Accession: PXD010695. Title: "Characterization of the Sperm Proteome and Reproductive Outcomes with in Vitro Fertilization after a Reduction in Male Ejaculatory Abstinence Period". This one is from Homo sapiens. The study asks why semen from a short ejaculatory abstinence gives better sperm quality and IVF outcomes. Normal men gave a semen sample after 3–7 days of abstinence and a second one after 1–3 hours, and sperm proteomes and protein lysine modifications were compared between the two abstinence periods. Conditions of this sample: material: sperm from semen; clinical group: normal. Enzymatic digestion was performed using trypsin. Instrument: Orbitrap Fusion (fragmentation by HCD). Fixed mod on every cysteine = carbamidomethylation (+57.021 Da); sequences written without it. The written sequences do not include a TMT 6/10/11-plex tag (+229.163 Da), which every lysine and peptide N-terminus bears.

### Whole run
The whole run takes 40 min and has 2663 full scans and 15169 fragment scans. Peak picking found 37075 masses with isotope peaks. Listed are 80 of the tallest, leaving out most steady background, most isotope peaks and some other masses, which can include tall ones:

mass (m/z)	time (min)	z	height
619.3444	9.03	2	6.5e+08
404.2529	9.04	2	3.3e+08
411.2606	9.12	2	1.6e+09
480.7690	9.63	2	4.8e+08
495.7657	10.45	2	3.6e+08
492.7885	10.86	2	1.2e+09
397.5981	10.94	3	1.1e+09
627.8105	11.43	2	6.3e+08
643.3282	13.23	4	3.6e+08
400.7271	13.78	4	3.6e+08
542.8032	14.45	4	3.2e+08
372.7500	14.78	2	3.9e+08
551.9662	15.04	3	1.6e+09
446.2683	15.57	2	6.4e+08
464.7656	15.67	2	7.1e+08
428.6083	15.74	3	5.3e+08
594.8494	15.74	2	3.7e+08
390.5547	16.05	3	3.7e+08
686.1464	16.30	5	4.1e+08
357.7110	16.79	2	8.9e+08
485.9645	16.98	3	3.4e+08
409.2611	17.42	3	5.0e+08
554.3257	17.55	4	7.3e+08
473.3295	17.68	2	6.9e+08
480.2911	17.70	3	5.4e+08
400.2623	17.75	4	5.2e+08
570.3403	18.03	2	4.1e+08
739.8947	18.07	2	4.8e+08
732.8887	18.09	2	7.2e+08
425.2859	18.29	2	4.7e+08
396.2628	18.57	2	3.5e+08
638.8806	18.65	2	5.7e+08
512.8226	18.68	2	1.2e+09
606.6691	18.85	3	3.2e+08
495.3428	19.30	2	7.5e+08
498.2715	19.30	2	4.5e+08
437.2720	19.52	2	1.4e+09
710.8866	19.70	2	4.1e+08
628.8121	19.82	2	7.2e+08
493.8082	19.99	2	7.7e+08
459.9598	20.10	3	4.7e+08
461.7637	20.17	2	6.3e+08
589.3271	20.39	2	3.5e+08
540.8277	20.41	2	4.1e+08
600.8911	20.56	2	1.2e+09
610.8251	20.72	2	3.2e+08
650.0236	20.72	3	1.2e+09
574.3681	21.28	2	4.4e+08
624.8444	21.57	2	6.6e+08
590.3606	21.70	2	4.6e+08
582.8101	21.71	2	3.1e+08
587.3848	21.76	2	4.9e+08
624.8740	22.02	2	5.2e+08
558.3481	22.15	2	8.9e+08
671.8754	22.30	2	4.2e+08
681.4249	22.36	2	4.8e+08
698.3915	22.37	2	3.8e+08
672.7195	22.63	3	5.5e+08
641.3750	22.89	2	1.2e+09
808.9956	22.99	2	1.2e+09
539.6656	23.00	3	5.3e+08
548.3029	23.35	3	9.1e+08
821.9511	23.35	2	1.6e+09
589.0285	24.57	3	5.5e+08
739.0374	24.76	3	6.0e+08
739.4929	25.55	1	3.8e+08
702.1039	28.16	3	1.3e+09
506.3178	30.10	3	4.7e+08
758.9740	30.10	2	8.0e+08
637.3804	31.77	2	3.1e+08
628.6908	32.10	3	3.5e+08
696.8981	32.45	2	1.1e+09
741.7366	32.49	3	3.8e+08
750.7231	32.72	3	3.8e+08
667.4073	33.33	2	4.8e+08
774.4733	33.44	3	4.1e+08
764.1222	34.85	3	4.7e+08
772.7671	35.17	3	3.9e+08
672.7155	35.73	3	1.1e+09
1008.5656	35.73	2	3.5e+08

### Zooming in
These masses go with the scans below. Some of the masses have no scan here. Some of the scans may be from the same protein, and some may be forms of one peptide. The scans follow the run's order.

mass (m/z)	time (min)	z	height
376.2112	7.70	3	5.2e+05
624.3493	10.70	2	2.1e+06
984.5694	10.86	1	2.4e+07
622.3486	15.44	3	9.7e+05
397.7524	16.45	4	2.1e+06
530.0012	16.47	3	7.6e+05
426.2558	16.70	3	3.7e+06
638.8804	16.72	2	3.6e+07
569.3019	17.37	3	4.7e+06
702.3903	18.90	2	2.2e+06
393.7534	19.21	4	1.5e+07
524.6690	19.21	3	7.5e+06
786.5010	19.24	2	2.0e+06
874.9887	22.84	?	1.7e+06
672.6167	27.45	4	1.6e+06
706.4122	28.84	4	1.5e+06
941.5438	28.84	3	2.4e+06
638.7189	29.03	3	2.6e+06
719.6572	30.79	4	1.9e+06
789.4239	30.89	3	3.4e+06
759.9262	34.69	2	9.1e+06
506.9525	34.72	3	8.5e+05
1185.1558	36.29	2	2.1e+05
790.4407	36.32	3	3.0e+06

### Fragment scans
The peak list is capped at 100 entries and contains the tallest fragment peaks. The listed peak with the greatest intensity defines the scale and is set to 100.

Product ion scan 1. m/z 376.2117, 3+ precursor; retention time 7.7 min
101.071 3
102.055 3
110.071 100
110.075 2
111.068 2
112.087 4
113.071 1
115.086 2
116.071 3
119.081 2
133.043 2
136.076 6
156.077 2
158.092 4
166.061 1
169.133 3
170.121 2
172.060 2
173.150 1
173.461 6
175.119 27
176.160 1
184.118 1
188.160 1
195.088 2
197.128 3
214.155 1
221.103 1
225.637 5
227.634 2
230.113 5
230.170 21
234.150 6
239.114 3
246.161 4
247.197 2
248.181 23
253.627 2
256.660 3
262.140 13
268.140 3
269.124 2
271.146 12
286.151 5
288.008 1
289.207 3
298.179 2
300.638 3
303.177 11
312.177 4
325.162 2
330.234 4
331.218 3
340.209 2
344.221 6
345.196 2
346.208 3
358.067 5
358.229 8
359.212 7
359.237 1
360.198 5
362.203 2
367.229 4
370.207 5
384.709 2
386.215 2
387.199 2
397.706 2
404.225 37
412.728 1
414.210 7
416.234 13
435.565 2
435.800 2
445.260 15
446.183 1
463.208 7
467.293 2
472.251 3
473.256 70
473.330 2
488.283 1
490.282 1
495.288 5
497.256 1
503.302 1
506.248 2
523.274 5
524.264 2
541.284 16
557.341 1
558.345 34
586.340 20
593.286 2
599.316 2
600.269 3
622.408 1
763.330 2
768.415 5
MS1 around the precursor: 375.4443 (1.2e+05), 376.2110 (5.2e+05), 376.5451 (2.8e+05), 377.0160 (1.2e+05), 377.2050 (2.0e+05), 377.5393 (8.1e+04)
Peaks accounted for:
  175.119 y1+
  303.177 y2+
  404.225 y3+
  541.284 y4+
  271.146 y4++
  768.415 y7+
  384.709 y7++
  359.212 b1+
  416.234 b2+
  473.256 b3+
  586.340 b4+
  362.203 b5++
  412.728 b6++
  158.092 y1-NH3+
  286.151 y2-NH3+
  386.215 y3-H2O+
  387.199 y3-NH3+
  523.274 y4-H2O+
  262.140 y4-H2O++
  331.218 a1+
  445.260 a3+
  558.345 a4+
  370.207 prec-H2O+++
  221.103 int. HT-H2O
  230.113 int. TQ
  239.114 int. HT
  101.071 immonium Q
  102.055 immonium E
  110.071 immonium H
  112.087 immonium R-NH3
  230.170 intact tag
Match: EGGIHTQR
Chance of being right: 0.99
Not ruled out: none
Source protein: Kelch domain-containing protein 9 (KLHDC9, Q8NEP7)

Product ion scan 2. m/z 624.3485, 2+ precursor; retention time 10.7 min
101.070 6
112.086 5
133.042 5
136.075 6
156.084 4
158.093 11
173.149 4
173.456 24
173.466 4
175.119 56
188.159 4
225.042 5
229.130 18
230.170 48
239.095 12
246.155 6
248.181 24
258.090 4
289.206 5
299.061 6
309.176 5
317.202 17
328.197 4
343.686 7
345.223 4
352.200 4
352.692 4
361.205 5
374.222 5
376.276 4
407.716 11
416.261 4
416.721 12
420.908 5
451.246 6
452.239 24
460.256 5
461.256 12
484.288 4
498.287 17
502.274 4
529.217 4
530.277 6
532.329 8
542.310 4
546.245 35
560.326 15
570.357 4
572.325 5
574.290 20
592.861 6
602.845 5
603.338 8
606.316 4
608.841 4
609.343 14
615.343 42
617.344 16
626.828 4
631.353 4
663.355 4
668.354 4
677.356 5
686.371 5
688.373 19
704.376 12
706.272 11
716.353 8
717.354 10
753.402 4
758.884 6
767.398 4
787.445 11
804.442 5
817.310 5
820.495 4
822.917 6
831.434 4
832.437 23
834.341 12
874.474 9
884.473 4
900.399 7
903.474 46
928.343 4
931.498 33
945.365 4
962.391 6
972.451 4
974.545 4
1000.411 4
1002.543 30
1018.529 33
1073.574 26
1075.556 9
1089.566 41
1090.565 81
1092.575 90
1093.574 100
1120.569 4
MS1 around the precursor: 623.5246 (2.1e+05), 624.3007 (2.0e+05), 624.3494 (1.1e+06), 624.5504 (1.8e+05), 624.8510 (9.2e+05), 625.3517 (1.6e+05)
Peaks accounted for:
  175.119 y1+
  246.155 y2+
  345.223 y3+
  416.261 y4+
  631.353 y6+
  688.373 y7+
  787.445 y8+
  874.474 y9+
  931.498 y10+
  317.202 b1+
  374.222 b2+
  461.256 b3+
  560.326 b4+
  617.344 b5+
  704.376 b6+
  832.437 b7+
  903.474 b8+
  1002.543 b9+
  1073.574 b10+
  158.093 y1-NH3+
  229.130 y2-NH3+
  328.197 y3-NH3+
  542.310 b4-H2O+
  686.371 b6-H2O+
  289.206 a1+
  532.329 a4+
  804.442 a7+
  974.545 a9+
  615.343 prec-H2O++
  101.070 immonium Q
  112.086 immonium R-NH3
  230.170 intact tag
Match: SGSVGSQAVAR
Chance of being right: 0.99
Not ruled out: none
Source protein: Mitoferrin-1 (SLC25A37, Q9NYZ2)

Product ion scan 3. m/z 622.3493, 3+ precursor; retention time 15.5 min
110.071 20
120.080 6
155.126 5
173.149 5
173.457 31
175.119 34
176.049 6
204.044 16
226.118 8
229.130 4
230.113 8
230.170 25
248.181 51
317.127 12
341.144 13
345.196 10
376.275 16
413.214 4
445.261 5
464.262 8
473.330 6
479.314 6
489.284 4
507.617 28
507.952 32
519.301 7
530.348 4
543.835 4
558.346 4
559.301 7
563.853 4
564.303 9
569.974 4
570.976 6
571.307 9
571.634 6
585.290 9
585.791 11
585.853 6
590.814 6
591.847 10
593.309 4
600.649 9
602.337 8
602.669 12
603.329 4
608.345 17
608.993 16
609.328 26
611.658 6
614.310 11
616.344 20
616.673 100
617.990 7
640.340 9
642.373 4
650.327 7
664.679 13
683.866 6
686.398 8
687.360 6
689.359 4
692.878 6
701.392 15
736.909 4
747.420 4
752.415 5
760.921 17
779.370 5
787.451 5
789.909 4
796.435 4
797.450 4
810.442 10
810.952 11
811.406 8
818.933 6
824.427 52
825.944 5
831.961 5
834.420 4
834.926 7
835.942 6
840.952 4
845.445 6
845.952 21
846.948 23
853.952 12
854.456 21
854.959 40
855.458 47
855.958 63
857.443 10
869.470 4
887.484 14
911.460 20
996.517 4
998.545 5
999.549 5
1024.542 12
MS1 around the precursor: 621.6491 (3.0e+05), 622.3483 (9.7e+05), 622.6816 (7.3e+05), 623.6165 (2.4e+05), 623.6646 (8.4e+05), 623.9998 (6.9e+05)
Peaks accounted for:
  175.119 y1+
  464.262 y4+
  593.309 y5+
  650.327 y6+
  779.370 y7+
  760.921 y11++
  507.617 y11+++
  345.196 b1+
  479.314 b4++
  543.835 b5++
  701.392 b8++
  736.909 b9++
  810.442 b10++
  845.952 b11++
  229.130 y2-NH3+
  752.415 y11-NH3++
  692.878 b8-NH3++
  616.344 prec-H2O+++
  616.673 prec-NH3+++
  120.080 immonium F
  230.170 intact tag
  507.952 y11+++ isotope
Match: DVKREEGEAFAR
Chance of being right: 0.99
Not ruled out: none
Source protein: Ras-related protein Rab-2B (RAB2B, Q8WUD1)

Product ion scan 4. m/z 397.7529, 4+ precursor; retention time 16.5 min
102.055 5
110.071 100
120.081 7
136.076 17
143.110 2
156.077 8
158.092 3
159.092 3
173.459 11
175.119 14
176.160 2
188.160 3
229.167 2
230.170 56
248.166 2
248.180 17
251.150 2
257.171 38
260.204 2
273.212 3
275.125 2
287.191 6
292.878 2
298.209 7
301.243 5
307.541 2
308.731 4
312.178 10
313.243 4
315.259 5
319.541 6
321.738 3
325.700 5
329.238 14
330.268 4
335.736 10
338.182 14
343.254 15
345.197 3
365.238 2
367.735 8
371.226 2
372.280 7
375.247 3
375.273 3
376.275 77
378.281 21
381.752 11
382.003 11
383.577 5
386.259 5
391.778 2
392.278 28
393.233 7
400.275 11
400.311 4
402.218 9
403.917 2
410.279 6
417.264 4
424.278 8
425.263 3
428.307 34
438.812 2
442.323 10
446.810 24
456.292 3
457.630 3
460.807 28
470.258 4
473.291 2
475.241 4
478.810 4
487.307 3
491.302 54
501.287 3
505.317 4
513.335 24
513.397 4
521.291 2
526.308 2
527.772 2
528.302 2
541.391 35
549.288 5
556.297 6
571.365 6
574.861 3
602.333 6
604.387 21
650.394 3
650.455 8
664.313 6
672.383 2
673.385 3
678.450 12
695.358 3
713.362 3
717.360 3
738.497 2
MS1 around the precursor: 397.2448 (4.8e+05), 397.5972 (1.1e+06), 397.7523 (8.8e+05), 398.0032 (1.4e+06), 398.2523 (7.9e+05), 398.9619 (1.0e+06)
Peaks accounted for:
  376.275 y1+
  491.302 y2+
  604.387 y3+
  371.226 y4++
  367.735 b2++
  424.278 b3++
  473.291 y2-H2O+
  381.752 prec-CH4SO++++
  110.071 immonium H
  230.170 intact tag
  382.003 prec-CH4SO++++ isotope
Match: M[Oxidation]KLHLDK
Chance of being right: 0.98
Not ruled out: none
Source protein: Tektin-3 (TEKT3, Q9BXF9)

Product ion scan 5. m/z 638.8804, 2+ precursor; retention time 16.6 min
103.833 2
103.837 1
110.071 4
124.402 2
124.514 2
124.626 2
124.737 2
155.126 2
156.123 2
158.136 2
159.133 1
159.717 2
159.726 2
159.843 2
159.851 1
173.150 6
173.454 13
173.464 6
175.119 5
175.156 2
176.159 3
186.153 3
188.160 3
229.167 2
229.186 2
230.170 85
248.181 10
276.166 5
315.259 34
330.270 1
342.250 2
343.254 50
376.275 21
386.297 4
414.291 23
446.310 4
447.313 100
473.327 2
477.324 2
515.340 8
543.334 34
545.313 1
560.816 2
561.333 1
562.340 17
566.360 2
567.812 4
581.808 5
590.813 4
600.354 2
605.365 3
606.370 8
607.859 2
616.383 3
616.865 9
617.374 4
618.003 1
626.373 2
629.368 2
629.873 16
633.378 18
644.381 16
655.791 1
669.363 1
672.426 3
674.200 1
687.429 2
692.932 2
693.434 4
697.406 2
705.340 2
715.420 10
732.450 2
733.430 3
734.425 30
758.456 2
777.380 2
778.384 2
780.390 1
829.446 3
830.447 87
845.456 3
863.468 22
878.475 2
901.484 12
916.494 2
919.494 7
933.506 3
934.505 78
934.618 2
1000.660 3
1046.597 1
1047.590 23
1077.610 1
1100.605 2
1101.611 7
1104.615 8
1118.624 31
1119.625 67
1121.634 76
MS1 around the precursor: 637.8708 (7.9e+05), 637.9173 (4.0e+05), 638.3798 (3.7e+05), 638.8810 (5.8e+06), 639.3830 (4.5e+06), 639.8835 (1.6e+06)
Peaks accounted for:
  376.275 y1+
  447.313 y2+
  562.340 y3+
  633.378 y4+
  734.425 y5+
  863.468 y6+
  934.505 y7+
  343.254 b1+
  414.291 b2+
  543.334 b3+
  644.381 b4+
  715.420 b5+
  830.447 b6+
  901.484 b7+
  545.313 y3-NH3+
  845.456 y6-H2O+
  916.494 y7-H2O+
  626.373 b4-H2O+
  697.406 b5-H2O+
  315.259 a1+
  386.297 a2+
  515.340 a3+
  616.383 a4+
  687.429 a5+
  629.873 prec-H2O++
  230.170 intact tag
Match: IAETADAK
Chance of being right: 0.99
Not ruled out: none
Source protein: Tektin-3 (TEKT3, Q9BXF9)

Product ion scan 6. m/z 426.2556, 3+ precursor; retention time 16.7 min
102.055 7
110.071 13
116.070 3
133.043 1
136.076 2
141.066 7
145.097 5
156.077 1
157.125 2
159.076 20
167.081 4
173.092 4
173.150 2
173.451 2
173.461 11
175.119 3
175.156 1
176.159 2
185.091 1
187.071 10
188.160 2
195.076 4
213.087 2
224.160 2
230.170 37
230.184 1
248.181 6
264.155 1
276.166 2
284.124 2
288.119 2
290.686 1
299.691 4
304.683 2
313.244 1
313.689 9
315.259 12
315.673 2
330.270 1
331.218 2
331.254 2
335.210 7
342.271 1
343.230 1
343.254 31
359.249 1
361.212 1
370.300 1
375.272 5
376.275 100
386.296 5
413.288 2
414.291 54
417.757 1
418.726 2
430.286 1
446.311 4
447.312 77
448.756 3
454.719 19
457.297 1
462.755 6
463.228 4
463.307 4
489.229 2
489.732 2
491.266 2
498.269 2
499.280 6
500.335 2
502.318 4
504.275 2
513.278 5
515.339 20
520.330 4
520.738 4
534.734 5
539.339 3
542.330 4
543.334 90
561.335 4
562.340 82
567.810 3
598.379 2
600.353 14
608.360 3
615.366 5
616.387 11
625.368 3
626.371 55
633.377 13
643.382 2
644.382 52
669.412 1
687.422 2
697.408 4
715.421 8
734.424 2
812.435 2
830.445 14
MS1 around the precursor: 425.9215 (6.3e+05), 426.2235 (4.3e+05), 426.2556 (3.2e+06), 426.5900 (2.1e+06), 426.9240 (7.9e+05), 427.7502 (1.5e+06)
The same neutral mass as scan 5, at another charge and at about the same time. The peaks in common include that scan's b4+, b5+, b6+, y1+, y2+, y3+, y4+ and y5+.
Peaks accounted for:
  376.275 y1+
  447.312 y2+
  224.160 y2++
  562.340 y3+
  633.377 y4+
  734.424 y5+
  343.254 b1+
  414.291 b2+
  543.334 b3+
  644.382 b4+
  715.421 b5+
  830.445 b6+
  359.249 y1-NH3+
  430.286 y2-NH3+
  615.366 y4-H2O+
  626.371 b4-H2O+
  697.408 b5-H2O+
  812.435 b6-H2O+
  315.259 a1+
  386.296 a2+
  515.339 a3+
  616.387 a4+
  687.422 a5+
  145.097 int. TA-CO
  159.076 int. AD-CO
  173.092 int. TA
  187.071 int. AD
  288.119 int. TAD
  102.055 immonium E
  230.170 intact tag
Match: IAETADAK
Chance of being right: 0.99
Not ruled out: none
Source protein: Tektin-3 (TEKT3, Q9BXF9)

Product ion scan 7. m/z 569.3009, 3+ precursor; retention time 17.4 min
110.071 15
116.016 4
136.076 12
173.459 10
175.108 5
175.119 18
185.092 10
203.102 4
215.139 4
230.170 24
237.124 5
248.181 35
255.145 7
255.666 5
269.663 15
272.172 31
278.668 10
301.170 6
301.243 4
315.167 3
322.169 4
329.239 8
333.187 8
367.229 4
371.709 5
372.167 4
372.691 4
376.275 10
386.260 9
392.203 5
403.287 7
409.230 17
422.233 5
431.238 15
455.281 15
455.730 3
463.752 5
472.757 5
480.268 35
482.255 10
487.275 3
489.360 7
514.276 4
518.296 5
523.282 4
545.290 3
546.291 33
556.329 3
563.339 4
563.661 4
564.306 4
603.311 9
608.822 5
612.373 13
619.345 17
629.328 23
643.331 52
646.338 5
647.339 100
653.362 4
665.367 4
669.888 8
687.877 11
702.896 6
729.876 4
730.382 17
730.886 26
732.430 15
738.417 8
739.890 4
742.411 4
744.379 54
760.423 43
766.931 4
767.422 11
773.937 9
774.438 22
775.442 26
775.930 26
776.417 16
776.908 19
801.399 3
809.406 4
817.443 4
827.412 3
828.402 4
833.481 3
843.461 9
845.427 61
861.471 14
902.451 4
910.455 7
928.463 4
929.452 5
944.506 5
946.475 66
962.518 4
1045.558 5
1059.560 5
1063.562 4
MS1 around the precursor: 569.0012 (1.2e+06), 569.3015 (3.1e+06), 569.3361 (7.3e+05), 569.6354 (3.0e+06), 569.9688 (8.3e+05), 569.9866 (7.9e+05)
Peaks accounted for:
  175.119 y1+
  272.172 y2+
  409.230 y3+
  480.268 y4+
  643.331 y5+
  322.169 y5++
  744.379 y6+
  372.691 y6++
  845.427 y7+
  946.475 y8+
  1059.560 y9+
  329.239 b1+
  386.260 b2+
  546.291 b3+
  647.339 b4+
  760.423 b5+
  861.471 b6+
  962.518 b7+
  1063.562 b8+
  255.145 y2-NH3+
  392.203 y3-NH3+
  827.412 y7-H2O+
  828.402 y7-NH3+
  928.463 y8-H2O+
  929.452 y8-NH3+
  629.328 b4-H2O+
  742.411 b5-H2O+
  843.461 b6-H2O+
  944.506 b7-H2O+
  1045.558 b8-H2O+
  301.243 a1+
  518.296 a3+
  619.345 a4+
  732.430 a5+
  833.481 a6+
  175.108 int. TT-CO
  185.092 int. TT-H2O
  203.102 int. TT
  215.139 int. TL
  372.167 int. YAH
  110.071 immonium H
  136.076 immonium Y
  230.170 intact tag
Match: VGCTLTTTYAHPR
Chance of being right: 0.99
Not ruled out: none
Source protein: Tektin-3 (TEKT3, Q9BXF9)

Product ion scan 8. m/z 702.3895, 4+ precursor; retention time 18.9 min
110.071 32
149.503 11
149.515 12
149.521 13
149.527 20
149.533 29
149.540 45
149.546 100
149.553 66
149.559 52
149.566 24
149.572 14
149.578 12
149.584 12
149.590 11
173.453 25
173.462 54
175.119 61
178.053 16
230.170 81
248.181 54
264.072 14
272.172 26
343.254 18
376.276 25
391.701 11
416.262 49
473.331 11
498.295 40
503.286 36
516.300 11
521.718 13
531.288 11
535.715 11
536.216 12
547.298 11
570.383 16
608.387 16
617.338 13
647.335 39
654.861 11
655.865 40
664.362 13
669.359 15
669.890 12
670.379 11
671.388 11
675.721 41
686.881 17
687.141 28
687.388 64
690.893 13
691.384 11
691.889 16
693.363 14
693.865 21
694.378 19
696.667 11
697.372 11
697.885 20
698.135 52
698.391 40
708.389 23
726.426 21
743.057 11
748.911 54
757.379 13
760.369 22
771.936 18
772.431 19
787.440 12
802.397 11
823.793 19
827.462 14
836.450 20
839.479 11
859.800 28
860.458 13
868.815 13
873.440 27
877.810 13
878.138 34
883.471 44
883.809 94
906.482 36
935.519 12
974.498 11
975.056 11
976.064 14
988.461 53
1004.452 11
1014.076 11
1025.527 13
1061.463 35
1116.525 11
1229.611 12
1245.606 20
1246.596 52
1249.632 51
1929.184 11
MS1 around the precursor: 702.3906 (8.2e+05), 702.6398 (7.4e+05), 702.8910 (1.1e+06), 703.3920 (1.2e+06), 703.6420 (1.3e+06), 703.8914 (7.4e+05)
Peaks accounted for:
  175.119 y1+
  498.295 y6++
  655.865 y9++
  675.721 y13+++
  516.300 b3+
  391.701 b5++
  691.384 b8++
  748.911 b9++
  906.482 b12++
  823.793 b16+++
  878.138 b17+++
  547.298 y7-NH3++
  697.885 prec-H2O++++
  698.135 prec-NH3++++
  110.071 immonium H
  230.170 intact tag
  691.889 b8++ isotope
  698.391 prec-NH3++++ isotope
Match: ASQHELEKDLSDKQTAYR
Chance of being right: 0.35
Not ruled out: none of these (0.65)
Source protein: Tektin-3 (TEKT3, Q9BXF9), if the peptide is right

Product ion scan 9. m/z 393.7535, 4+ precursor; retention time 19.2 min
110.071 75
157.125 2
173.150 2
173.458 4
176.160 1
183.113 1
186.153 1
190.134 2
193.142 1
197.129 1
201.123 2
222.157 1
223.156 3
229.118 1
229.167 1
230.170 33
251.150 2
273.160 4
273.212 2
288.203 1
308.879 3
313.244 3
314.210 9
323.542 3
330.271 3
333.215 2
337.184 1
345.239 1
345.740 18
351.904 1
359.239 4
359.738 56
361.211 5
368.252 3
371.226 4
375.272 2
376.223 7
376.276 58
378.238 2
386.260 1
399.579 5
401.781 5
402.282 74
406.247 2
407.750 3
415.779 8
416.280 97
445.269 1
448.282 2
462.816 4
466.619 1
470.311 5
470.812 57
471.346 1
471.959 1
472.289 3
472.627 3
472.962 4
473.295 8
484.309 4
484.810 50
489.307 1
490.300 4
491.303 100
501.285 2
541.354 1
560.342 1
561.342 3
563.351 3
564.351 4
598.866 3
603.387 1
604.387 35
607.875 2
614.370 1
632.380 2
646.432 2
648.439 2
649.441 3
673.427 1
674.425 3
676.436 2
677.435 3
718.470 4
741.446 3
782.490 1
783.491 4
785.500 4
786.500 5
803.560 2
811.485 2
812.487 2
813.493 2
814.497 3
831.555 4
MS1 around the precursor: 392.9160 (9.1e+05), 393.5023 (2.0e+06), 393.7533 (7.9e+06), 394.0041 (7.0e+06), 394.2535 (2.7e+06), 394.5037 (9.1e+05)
Relative to scan 4, the neutral mass is about 16.00 Da lighter. The peaks in common include scan 4's y1+, y2+, y3+ and y4++. Moved by the same mass, divided by the ion's charge: that scan's b2++ to 359.738, b3++ to 416.280.
Peaks accounted for:
  376.276 y1+
  491.303 y2+
  604.387 y3+
  741.446 y4+
  371.226 y4++
  361.211 b1+
  718.470 b2+
  359.738 b2++
  831.555 b3+
  416.280 b3++
  484.810 b4++
  323.542 b4+++
  541.354 b5++
  598.866 b6++
  399.579 b6+++
  473.295 y2-H2O+
  333.215 a1+
  803.560 a3+
  786.500 prec++
  201.123 int. LD-CO
  223.156 int. LH-CO
  229.118 int. LD
  251.150 int. LH
  471.346 int. KL
  110.071 immonium H
  230.170 intact tag
Match: MKLHLDK
Chance of being right: 0.99
Not ruled out: none
Source protein: Tektin-3 (TEKT3, Q9BXF9)

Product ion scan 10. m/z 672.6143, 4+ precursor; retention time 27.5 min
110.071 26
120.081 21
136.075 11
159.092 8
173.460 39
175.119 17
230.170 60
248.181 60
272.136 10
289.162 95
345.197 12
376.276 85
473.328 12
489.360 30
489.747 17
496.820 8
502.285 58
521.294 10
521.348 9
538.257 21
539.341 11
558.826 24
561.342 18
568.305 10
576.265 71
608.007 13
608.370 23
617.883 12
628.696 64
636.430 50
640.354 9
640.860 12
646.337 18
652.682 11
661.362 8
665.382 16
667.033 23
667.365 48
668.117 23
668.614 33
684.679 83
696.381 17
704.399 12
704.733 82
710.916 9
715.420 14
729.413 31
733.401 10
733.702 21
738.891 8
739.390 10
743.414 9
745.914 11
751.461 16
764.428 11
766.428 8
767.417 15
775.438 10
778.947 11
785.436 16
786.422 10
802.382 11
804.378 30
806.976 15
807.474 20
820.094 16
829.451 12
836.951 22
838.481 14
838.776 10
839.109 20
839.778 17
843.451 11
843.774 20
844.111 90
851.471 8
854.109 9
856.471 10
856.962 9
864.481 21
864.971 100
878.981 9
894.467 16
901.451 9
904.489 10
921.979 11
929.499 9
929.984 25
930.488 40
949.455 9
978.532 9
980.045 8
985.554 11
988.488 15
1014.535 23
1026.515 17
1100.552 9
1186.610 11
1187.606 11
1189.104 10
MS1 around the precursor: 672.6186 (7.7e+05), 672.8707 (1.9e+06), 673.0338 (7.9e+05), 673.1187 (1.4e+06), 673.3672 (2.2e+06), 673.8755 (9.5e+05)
Peaks accounted for:
  376.276 y1+
  489.360 y2+
  636.430 y3+
  751.461 y4+
  838.481 y5+
  985.554 y6+
  806.976 y10++
  628.696 y12+++
  667.033 y13+++
  704.733 y14+++
  576.265 b3+
  804.378 b5+
  538.257 b7++
  568.305 b11+++
  646.337 b13+++
  1026.515 b14++
  684.679 b14+++
  733.702 b15+++
  786.422 b10-NH3++
  668.117 prec-H2O++++
  120.081 immonium F
  230.170 intact tag
  667.365 y13+++ isotope
  807.474 y10++ isotope
Match: CADIDRDGKVNFSDFIK
Chance of being right: 0.90
Not ruled out: none
Source protein: EF-hand calcium-binding domain-containing protein 3 (EFCAB3, Q8N7B9)

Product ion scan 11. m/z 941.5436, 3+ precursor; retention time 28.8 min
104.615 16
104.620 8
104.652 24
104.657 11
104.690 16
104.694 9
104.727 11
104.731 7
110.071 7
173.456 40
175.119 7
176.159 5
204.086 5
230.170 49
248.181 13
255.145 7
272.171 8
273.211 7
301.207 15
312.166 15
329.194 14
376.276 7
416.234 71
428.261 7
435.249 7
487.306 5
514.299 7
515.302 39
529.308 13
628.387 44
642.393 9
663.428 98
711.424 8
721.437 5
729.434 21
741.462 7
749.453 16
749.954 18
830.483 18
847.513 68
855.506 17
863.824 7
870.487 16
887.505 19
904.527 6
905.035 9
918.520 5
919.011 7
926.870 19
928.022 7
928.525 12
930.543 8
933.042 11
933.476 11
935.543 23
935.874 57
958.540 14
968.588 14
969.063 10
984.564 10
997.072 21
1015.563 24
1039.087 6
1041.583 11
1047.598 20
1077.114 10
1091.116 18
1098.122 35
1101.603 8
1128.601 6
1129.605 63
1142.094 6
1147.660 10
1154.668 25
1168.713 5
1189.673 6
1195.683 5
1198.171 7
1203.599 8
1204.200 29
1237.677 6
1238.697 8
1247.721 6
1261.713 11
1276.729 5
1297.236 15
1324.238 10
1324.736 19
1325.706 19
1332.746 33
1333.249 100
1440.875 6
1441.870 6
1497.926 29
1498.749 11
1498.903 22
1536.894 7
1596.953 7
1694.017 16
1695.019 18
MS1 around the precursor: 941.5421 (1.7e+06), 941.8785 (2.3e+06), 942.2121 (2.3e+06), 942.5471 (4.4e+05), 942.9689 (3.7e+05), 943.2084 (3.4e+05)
Peaks accounted for:
  175.119 y1+
  272.171 y2+
  329.194 y3+
  428.261 y4+
  529.308 y5+
  642.393 y6+
  741.462 y7+
  855.506 y8+
  968.588 y9+
  663.428 y10++
  1440.875 y11+
  749.453 y12++
  1596.953 y13+
  1694.017 y14+
  847.513 y14++
  904.527 y15++
  933.042 y16++
  997.072 y18++
  1047.598 y19++
  1098.122 y20++
  1154.668 y21++
  1204.200 y22++
  1261.713 y23++
  301.207 b1+
  416.234 b2+
  515.302 b3+
  628.387 b4+
  729.434 b5+
  830.483 b6+
  887.505 b7+
  958.540 b8+
  1015.563 b9+
  1129.605 b10+
  928.022 b15++
  984.564 b16++
  1041.583 b17++
  1091.116 b18++
  1147.660 b19++
  1247.721 b21++
  255.145 y2-NH3+
  312.166 y3-NH3+
  1039.087 y19-NH3++
  1195.683 y22-NH3++
  711.424 b5-H2O+
  919.011 b15-H2O++
  1189.673 b20-NH3++
  273.211 a1+
  487.306 a3+
  930.543 a8+
  1101.603 a10+
  935.543 prec-H2O+++
  935.874 prec-NH3+++
  230.170 intact tag
  749.954 y12++ isotope
  905.035 y15++ isotope
  928.525 b15++ isotope
  1441.870 y11+ isotope
  1695.019 y14+ isotope
Match: ADVLTTGAGNPVGDKLNVITVGPR
Chance of being right: 0.99
Not ruled out: none
Source protein: Catalase (CAT, P04040)

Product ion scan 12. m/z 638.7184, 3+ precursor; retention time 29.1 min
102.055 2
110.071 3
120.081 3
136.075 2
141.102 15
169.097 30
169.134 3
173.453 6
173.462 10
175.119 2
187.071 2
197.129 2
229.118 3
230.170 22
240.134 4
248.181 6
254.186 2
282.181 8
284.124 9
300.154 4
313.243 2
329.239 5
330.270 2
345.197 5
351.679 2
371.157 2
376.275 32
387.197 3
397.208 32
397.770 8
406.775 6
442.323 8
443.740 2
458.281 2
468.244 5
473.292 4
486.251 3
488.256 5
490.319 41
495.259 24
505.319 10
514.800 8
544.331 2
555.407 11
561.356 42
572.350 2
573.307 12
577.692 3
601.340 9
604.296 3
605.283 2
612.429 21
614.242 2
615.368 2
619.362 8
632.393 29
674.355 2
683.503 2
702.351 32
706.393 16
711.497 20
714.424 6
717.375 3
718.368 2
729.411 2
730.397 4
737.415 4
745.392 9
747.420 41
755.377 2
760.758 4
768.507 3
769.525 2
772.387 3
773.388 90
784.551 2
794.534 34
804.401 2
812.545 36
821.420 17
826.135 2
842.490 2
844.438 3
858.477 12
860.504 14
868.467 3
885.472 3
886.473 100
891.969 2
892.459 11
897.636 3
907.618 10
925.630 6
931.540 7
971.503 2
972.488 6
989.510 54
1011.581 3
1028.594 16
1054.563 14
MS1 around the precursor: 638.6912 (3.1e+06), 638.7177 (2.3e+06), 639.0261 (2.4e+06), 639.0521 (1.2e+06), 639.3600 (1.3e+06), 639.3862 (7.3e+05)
Peaks accounted for:
  376.275 y1+
  505.319 y2+
  619.362 y3+
  706.393 y4+
  821.420 y5+
  892.459 y6+
  989.510 y7+
  495.259 y7++
  329.239 b1+
  442.323 b2+
  555.407 b3+
  612.429 b4+
  711.497 b5+
  812.545 b6+
  925.630 b7+
  804.401 y5-NH3+
  971.503 y7-H2O+
  972.488 y7-NH3+
  486.251 y7-H2O++
  794.534 b6-H2O+
  907.618 b7-H2O+
  683.503 a5+
  784.551 a6+
  897.636 a7+
  282.181 int. IPA
  284.124 int. PAD
  371.157 int. PADS
  397.208 int. IPAD
  614.242 int. PADSNE
  102.055 immonium E
  230.170 intact tag
Match: VILGVTIPADSNEK
Chance of being right: 0.99
Not ruled out: none
Source protein: Serine protease 58 (PRSS58, Q8IYP2)
Looks chimeric with: DLDEALPALDAANK (3+), giving b2+ 458.281, y2+ 490.319, y3+ 561.356, b3+ 573.307, y4+ 632.393, b4+ 702.351, y5+ 747.420, b5+ 773.388, y6+ 860.504, b6+ 886.473, y7+ 931.540, y8+ 1028.594, b8+ 1054.563

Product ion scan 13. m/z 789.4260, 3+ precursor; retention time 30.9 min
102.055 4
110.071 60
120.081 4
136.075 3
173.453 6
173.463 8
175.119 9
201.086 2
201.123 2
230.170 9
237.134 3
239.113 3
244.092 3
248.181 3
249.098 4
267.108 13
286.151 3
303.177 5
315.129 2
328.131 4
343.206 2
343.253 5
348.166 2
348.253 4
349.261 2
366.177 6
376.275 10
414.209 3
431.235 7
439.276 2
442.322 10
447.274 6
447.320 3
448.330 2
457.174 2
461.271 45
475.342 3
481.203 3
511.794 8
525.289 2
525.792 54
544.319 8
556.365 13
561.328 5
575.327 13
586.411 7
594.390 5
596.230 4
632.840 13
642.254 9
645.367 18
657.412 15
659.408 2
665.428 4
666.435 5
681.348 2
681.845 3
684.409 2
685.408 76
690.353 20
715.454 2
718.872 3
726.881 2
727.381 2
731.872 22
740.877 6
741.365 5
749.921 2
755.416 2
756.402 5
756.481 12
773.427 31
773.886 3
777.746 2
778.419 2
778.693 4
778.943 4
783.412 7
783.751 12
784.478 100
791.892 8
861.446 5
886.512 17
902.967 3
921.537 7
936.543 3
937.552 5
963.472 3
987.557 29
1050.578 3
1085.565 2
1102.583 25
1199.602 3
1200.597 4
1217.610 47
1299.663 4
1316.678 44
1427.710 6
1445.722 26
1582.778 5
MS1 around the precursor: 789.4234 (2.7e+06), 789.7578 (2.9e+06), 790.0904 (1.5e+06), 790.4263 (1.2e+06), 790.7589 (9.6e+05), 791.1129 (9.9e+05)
Peaks accounted for:
  175.119 y1+
  303.177 y2+
  431.235 y3+
  544.319 y4+
  645.367 y5+
  773.427 y6+
  886.512 y7+
  987.557 y8+
  1102.583 y9+
  1217.610 y10+
  1316.678 y11+
  1445.722 y12+
  1582.778 y13+
  791.892 y13++
  343.253 b1+
  442.322 b2+
  556.365 b3+
  685.408 b4+
  784.478 b5+
  921.537 b6+
  461.271 b6++
  1050.578 b7+
  525.792 b7++
  575.327 b8++
  632.840 b9++
  690.353 b10++
  740.877 b11++
  861.446 b13++
  286.151 y2-NH3+
  414.209 y3-NH3+
  755.416 y6-H2O+
  756.402 y6-NH3+
  1085.565 y9-NH3+
  1199.602 y10-H2O+
  1299.663 y11-NH3+
  1427.710 y12-H2O+
  681.348 b10-H2O++
  681.845 b10-NH3++
  731.872 b11-H2O++
  902.967 b14-H2O++
  657.412 a4+
  756.481 a5+
  783.412 prec-H2O+++
  783.751 prec-NH3+++
  237.134 int. VH
  239.113 int. HE-CO
  244.092 int. NE
  249.098 int. HE-H2O
  267.108 int. HE
  348.166 int. EVH-H2O
  366.177 int. EVH
  481.203 int. HEVD
  102.055 immonium E
  110.071 immonium H
  230.170 intact tag
Match: LVNEVHEVDDTIQTLQQR
Chance of being right: 0.99
Not ruled out: none
Source protein: Tektin-3 (TEKT3, Q9BXF9)

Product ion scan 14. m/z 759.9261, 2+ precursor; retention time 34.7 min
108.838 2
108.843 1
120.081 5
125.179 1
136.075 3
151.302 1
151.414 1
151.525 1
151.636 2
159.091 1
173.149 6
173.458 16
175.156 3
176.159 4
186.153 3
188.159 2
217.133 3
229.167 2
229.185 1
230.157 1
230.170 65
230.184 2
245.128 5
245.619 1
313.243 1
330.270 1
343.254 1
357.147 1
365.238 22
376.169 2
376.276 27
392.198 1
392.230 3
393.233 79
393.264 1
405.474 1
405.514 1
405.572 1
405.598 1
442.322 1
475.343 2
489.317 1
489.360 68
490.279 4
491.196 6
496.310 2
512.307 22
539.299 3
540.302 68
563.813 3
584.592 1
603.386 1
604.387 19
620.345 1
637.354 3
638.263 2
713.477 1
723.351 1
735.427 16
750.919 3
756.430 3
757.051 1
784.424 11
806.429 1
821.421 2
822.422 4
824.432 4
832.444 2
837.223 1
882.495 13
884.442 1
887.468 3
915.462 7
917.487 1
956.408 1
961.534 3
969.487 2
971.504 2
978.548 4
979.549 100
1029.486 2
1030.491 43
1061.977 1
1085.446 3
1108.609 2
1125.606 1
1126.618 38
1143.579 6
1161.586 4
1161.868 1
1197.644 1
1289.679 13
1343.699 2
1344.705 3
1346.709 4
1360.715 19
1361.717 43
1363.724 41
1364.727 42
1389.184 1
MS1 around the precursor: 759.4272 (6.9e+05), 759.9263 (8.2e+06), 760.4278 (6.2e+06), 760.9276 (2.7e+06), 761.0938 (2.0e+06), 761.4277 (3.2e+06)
Peaks accounted for:
  376.276 y1+
  489.360 y2+
  604.387 y3+
  735.427 y4+
  882.495 y5+
  979.549 y6+
  490.279 y6++
  1126.618 y7+
  563.813 y7++
  393.233 b1+
  540.302 b2+
  637.354 b3+
  784.424 b4+
  915.462 b5+
  1030.491 b6+
  1143.579 b7+
  961.534 y6-H2O+
  1108.609 y7-H2O+
  365.238 a1+
  512.307 a2+
  756.430 a4+
  887.468 a5+
  750.919 prec-H2O++
  217.133 int. FP-CO
  245.128 int. FP
  376.169 int. PFM
  392.198 int. FPF
  491.196 int. PFMD
  120.081 immonium F
  136.075 immonium Y
  230.170 intact tag
Match: YFPFMDLK
Chance of being right: 0.99
Not ruled out: none
Source protein: Nuclear pore membrane glycoprotein 210 (NUP210, Q8TEM1)

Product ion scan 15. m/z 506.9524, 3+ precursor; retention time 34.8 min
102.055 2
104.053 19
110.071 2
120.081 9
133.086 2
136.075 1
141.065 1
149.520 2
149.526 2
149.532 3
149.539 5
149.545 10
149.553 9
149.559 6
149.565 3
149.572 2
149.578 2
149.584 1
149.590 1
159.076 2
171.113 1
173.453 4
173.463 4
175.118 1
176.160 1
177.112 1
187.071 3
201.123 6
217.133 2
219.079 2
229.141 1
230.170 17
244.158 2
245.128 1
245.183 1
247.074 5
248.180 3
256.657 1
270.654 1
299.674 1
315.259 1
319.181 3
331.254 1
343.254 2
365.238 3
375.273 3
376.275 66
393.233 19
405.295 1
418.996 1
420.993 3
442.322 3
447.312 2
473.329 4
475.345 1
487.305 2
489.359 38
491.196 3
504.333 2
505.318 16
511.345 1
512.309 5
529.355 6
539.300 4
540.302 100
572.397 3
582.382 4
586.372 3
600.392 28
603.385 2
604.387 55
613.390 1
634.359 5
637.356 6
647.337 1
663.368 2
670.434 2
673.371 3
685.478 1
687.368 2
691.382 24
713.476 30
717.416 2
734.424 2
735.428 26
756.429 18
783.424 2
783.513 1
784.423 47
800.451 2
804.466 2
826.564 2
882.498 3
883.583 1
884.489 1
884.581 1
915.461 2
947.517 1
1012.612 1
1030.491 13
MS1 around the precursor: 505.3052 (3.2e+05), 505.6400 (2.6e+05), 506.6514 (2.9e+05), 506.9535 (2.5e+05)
The same neutral mass as scan 14, at another charge and at about the same time. Shared peaks include scan 14's b4+, b5+, b6+, y1+, y2+, y3+, y4+ and y5+.
Peaks accounted for:
  376.275 y1+
  489.359 y2+
  245.183 y2++
  604.387 y3+
  735.428 y4+
  882.498 y5+
  393.233 b1+
  540.302 b2+
  637.356 b3+
  784.423 b4+
  915.461 b5+
  1030.491 b6+
  586.372 y3-H2O+
  717.416 y4-H2O+
  365.238 a1+
  512.309 a2+
  756.429 a4+
  217.133 int. FP-CO
  219.079 int. MD-CO
  245.128 int. FP
  247.074 int. MD
  491.196 int. PFMD
  104.053 immonium M
  120.081 immonium F
  136.075 immonium Y
  230.170 intact tag
Match: YFPFMDLK
Chance of being right: 0.99
Not ruled out: none
Source protein: Nuclear pore membrane glycoprotein 210 (NUP210, Q8TEM1)
Looks chimeric with: LVSALIGEEK (3+), giving b2+ 442.322, y2+ 505.318, b3+ 529.355, b4+ 600.392, y3+ 634.359, y4+ 691.382, b5+ 713.476, y5+ 804.466, b6+ 826.564, b7+ 883.583

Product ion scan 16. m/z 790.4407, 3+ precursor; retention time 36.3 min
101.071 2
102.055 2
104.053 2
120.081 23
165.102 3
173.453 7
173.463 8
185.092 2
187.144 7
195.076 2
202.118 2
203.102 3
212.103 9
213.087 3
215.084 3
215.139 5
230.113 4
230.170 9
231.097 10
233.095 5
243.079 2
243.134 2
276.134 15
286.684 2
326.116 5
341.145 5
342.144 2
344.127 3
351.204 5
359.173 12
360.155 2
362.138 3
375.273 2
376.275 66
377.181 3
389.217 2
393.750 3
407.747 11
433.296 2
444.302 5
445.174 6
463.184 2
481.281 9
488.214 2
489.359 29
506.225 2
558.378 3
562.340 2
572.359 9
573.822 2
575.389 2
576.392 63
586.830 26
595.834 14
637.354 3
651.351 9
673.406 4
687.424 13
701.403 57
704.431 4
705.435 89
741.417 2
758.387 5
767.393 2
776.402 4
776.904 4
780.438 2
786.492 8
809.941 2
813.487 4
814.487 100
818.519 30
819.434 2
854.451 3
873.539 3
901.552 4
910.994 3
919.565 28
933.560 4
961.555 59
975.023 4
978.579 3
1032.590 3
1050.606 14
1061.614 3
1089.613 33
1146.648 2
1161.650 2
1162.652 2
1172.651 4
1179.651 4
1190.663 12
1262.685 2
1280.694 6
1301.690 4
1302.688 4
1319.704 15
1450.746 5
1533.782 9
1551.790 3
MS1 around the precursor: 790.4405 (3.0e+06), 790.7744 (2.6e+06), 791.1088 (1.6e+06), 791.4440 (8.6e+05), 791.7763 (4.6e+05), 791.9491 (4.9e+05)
Peaks accounted for:
  376.275 y1+
  489.359 y2+
  576.392 y3+
  705.435 y4+
  818.519 y5+
  919.565 y6+
  1050.606 y7+
  1179.651 y8+
  1280.694 y9+
  444.302 b2+
  572.359 b3+
  701.403 b4+
  814.487 b5+
  961.555 b6+
  1089.613 b7+
  1190.663 b8+
  1319.704 b9+
  1450.746 b10+
  1551.790 b11+
  558.378 y3-H2O+
  687.424 y4-H2O+
  901.552 y6-H2O+
  1032.590 y7-H2O+
  1262.685 y9-H2O+
  1172.651 b8-H2O+
  1301.690 b9-H2O+
  1302.688 b9-NH3+
  1533.782 b11-H2O+
  673.406 a4+
  786.492 a5+
  933.560 a6+
  1061.614 a7+
  187.144 int. TI-CO
  202.118 int. QT-CO
  203.102 int. TE-CO
  212.103 int. QT-H2O
  213.087 int. TE-H2O
  215.084 int. MT-H2O
  215.139 int. TI
  230.113 int. QT
  231.097 int. TE
  233.095 int. MT
  243.134 int. EI
  276.134 int. FQ
  344.127 int. TEM-H2O
  359.173 int. FQT-H2O
  362.138 int. TEM
  377.181 int. FQT
  389.217 int. IFQ
  463.184 int. TEMT
  506.225 int. FQTE
  101.071 immonium Q
  102.055 immonium E
  104.053 immonium M
  120.081 immonium F
  230.170 intact tag
Match: TLQEIFQTEMTIESIK
Chance of being right: 0.99
Not ruled out: none
Source protein: Tektin-3 (TEKT3, Q9BXF9)

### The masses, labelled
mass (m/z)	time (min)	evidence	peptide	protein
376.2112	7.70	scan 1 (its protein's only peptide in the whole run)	EGGIHTQR	KLHDC9 (rests on one peptide)
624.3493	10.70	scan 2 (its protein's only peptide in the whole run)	SGSVGSQAVAR	SLC25A37 (rests on one peptide)
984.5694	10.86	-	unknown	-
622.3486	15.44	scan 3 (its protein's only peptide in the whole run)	DVKREEGEAFAR	RAB2B (rests on one peptide)
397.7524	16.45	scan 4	M[Oxidation]KLHLDK	TEKT3
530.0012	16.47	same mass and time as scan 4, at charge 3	M[Oxidation]KLHLDK	TEKT3
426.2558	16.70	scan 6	IAETADAK	TEKT3
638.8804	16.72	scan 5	IAETADAK	TEKT3
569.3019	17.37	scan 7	VGCTLTTTYAHPR	TEKT3
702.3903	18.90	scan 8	ASQHELEKDLSDKQTAYR (only a guess)	TEKT3, if the peptide is right
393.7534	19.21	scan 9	MKLHLDK	TEKT3
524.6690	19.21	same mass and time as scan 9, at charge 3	MKLHLDK	TEKT3
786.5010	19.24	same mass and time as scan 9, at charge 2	MKLHLDK	TEKT3
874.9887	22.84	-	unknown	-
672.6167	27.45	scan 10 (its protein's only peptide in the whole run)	CADIDRDGKVNFSDFIK	EFCAB3 (rests on one peptide)
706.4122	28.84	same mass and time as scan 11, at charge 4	ADVLTTGAGNPVGDKLNVITVGPR	CAT
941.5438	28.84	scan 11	ADVLTTGAGNPVGDKLNVITVGPR	CAT
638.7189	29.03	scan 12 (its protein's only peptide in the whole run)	VILGVTIPADSNEK	PRSS58 (rests on one peptide)
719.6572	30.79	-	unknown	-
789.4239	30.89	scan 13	LVNEVHEVDDTIQTLQQR	TEKT3
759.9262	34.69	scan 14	YFPFMDLK	NUP210
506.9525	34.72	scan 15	YFPFMDLK	NUP210
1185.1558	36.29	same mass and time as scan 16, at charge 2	TLQEIFQTEMTIESIK	TEKT3
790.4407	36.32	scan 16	TLQEIFQTEMTIESIK	TEKT3

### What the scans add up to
- Scans 4, 5, 6, 7, 9, 13 and 16: 5 peptides of Tektin-3 (TEKT3, Q9BXF9). These scans cover residues 4-16, 233-239, 351-358, 368-383 and 420-437 of its 490 residues. Scan 8 may belong here too.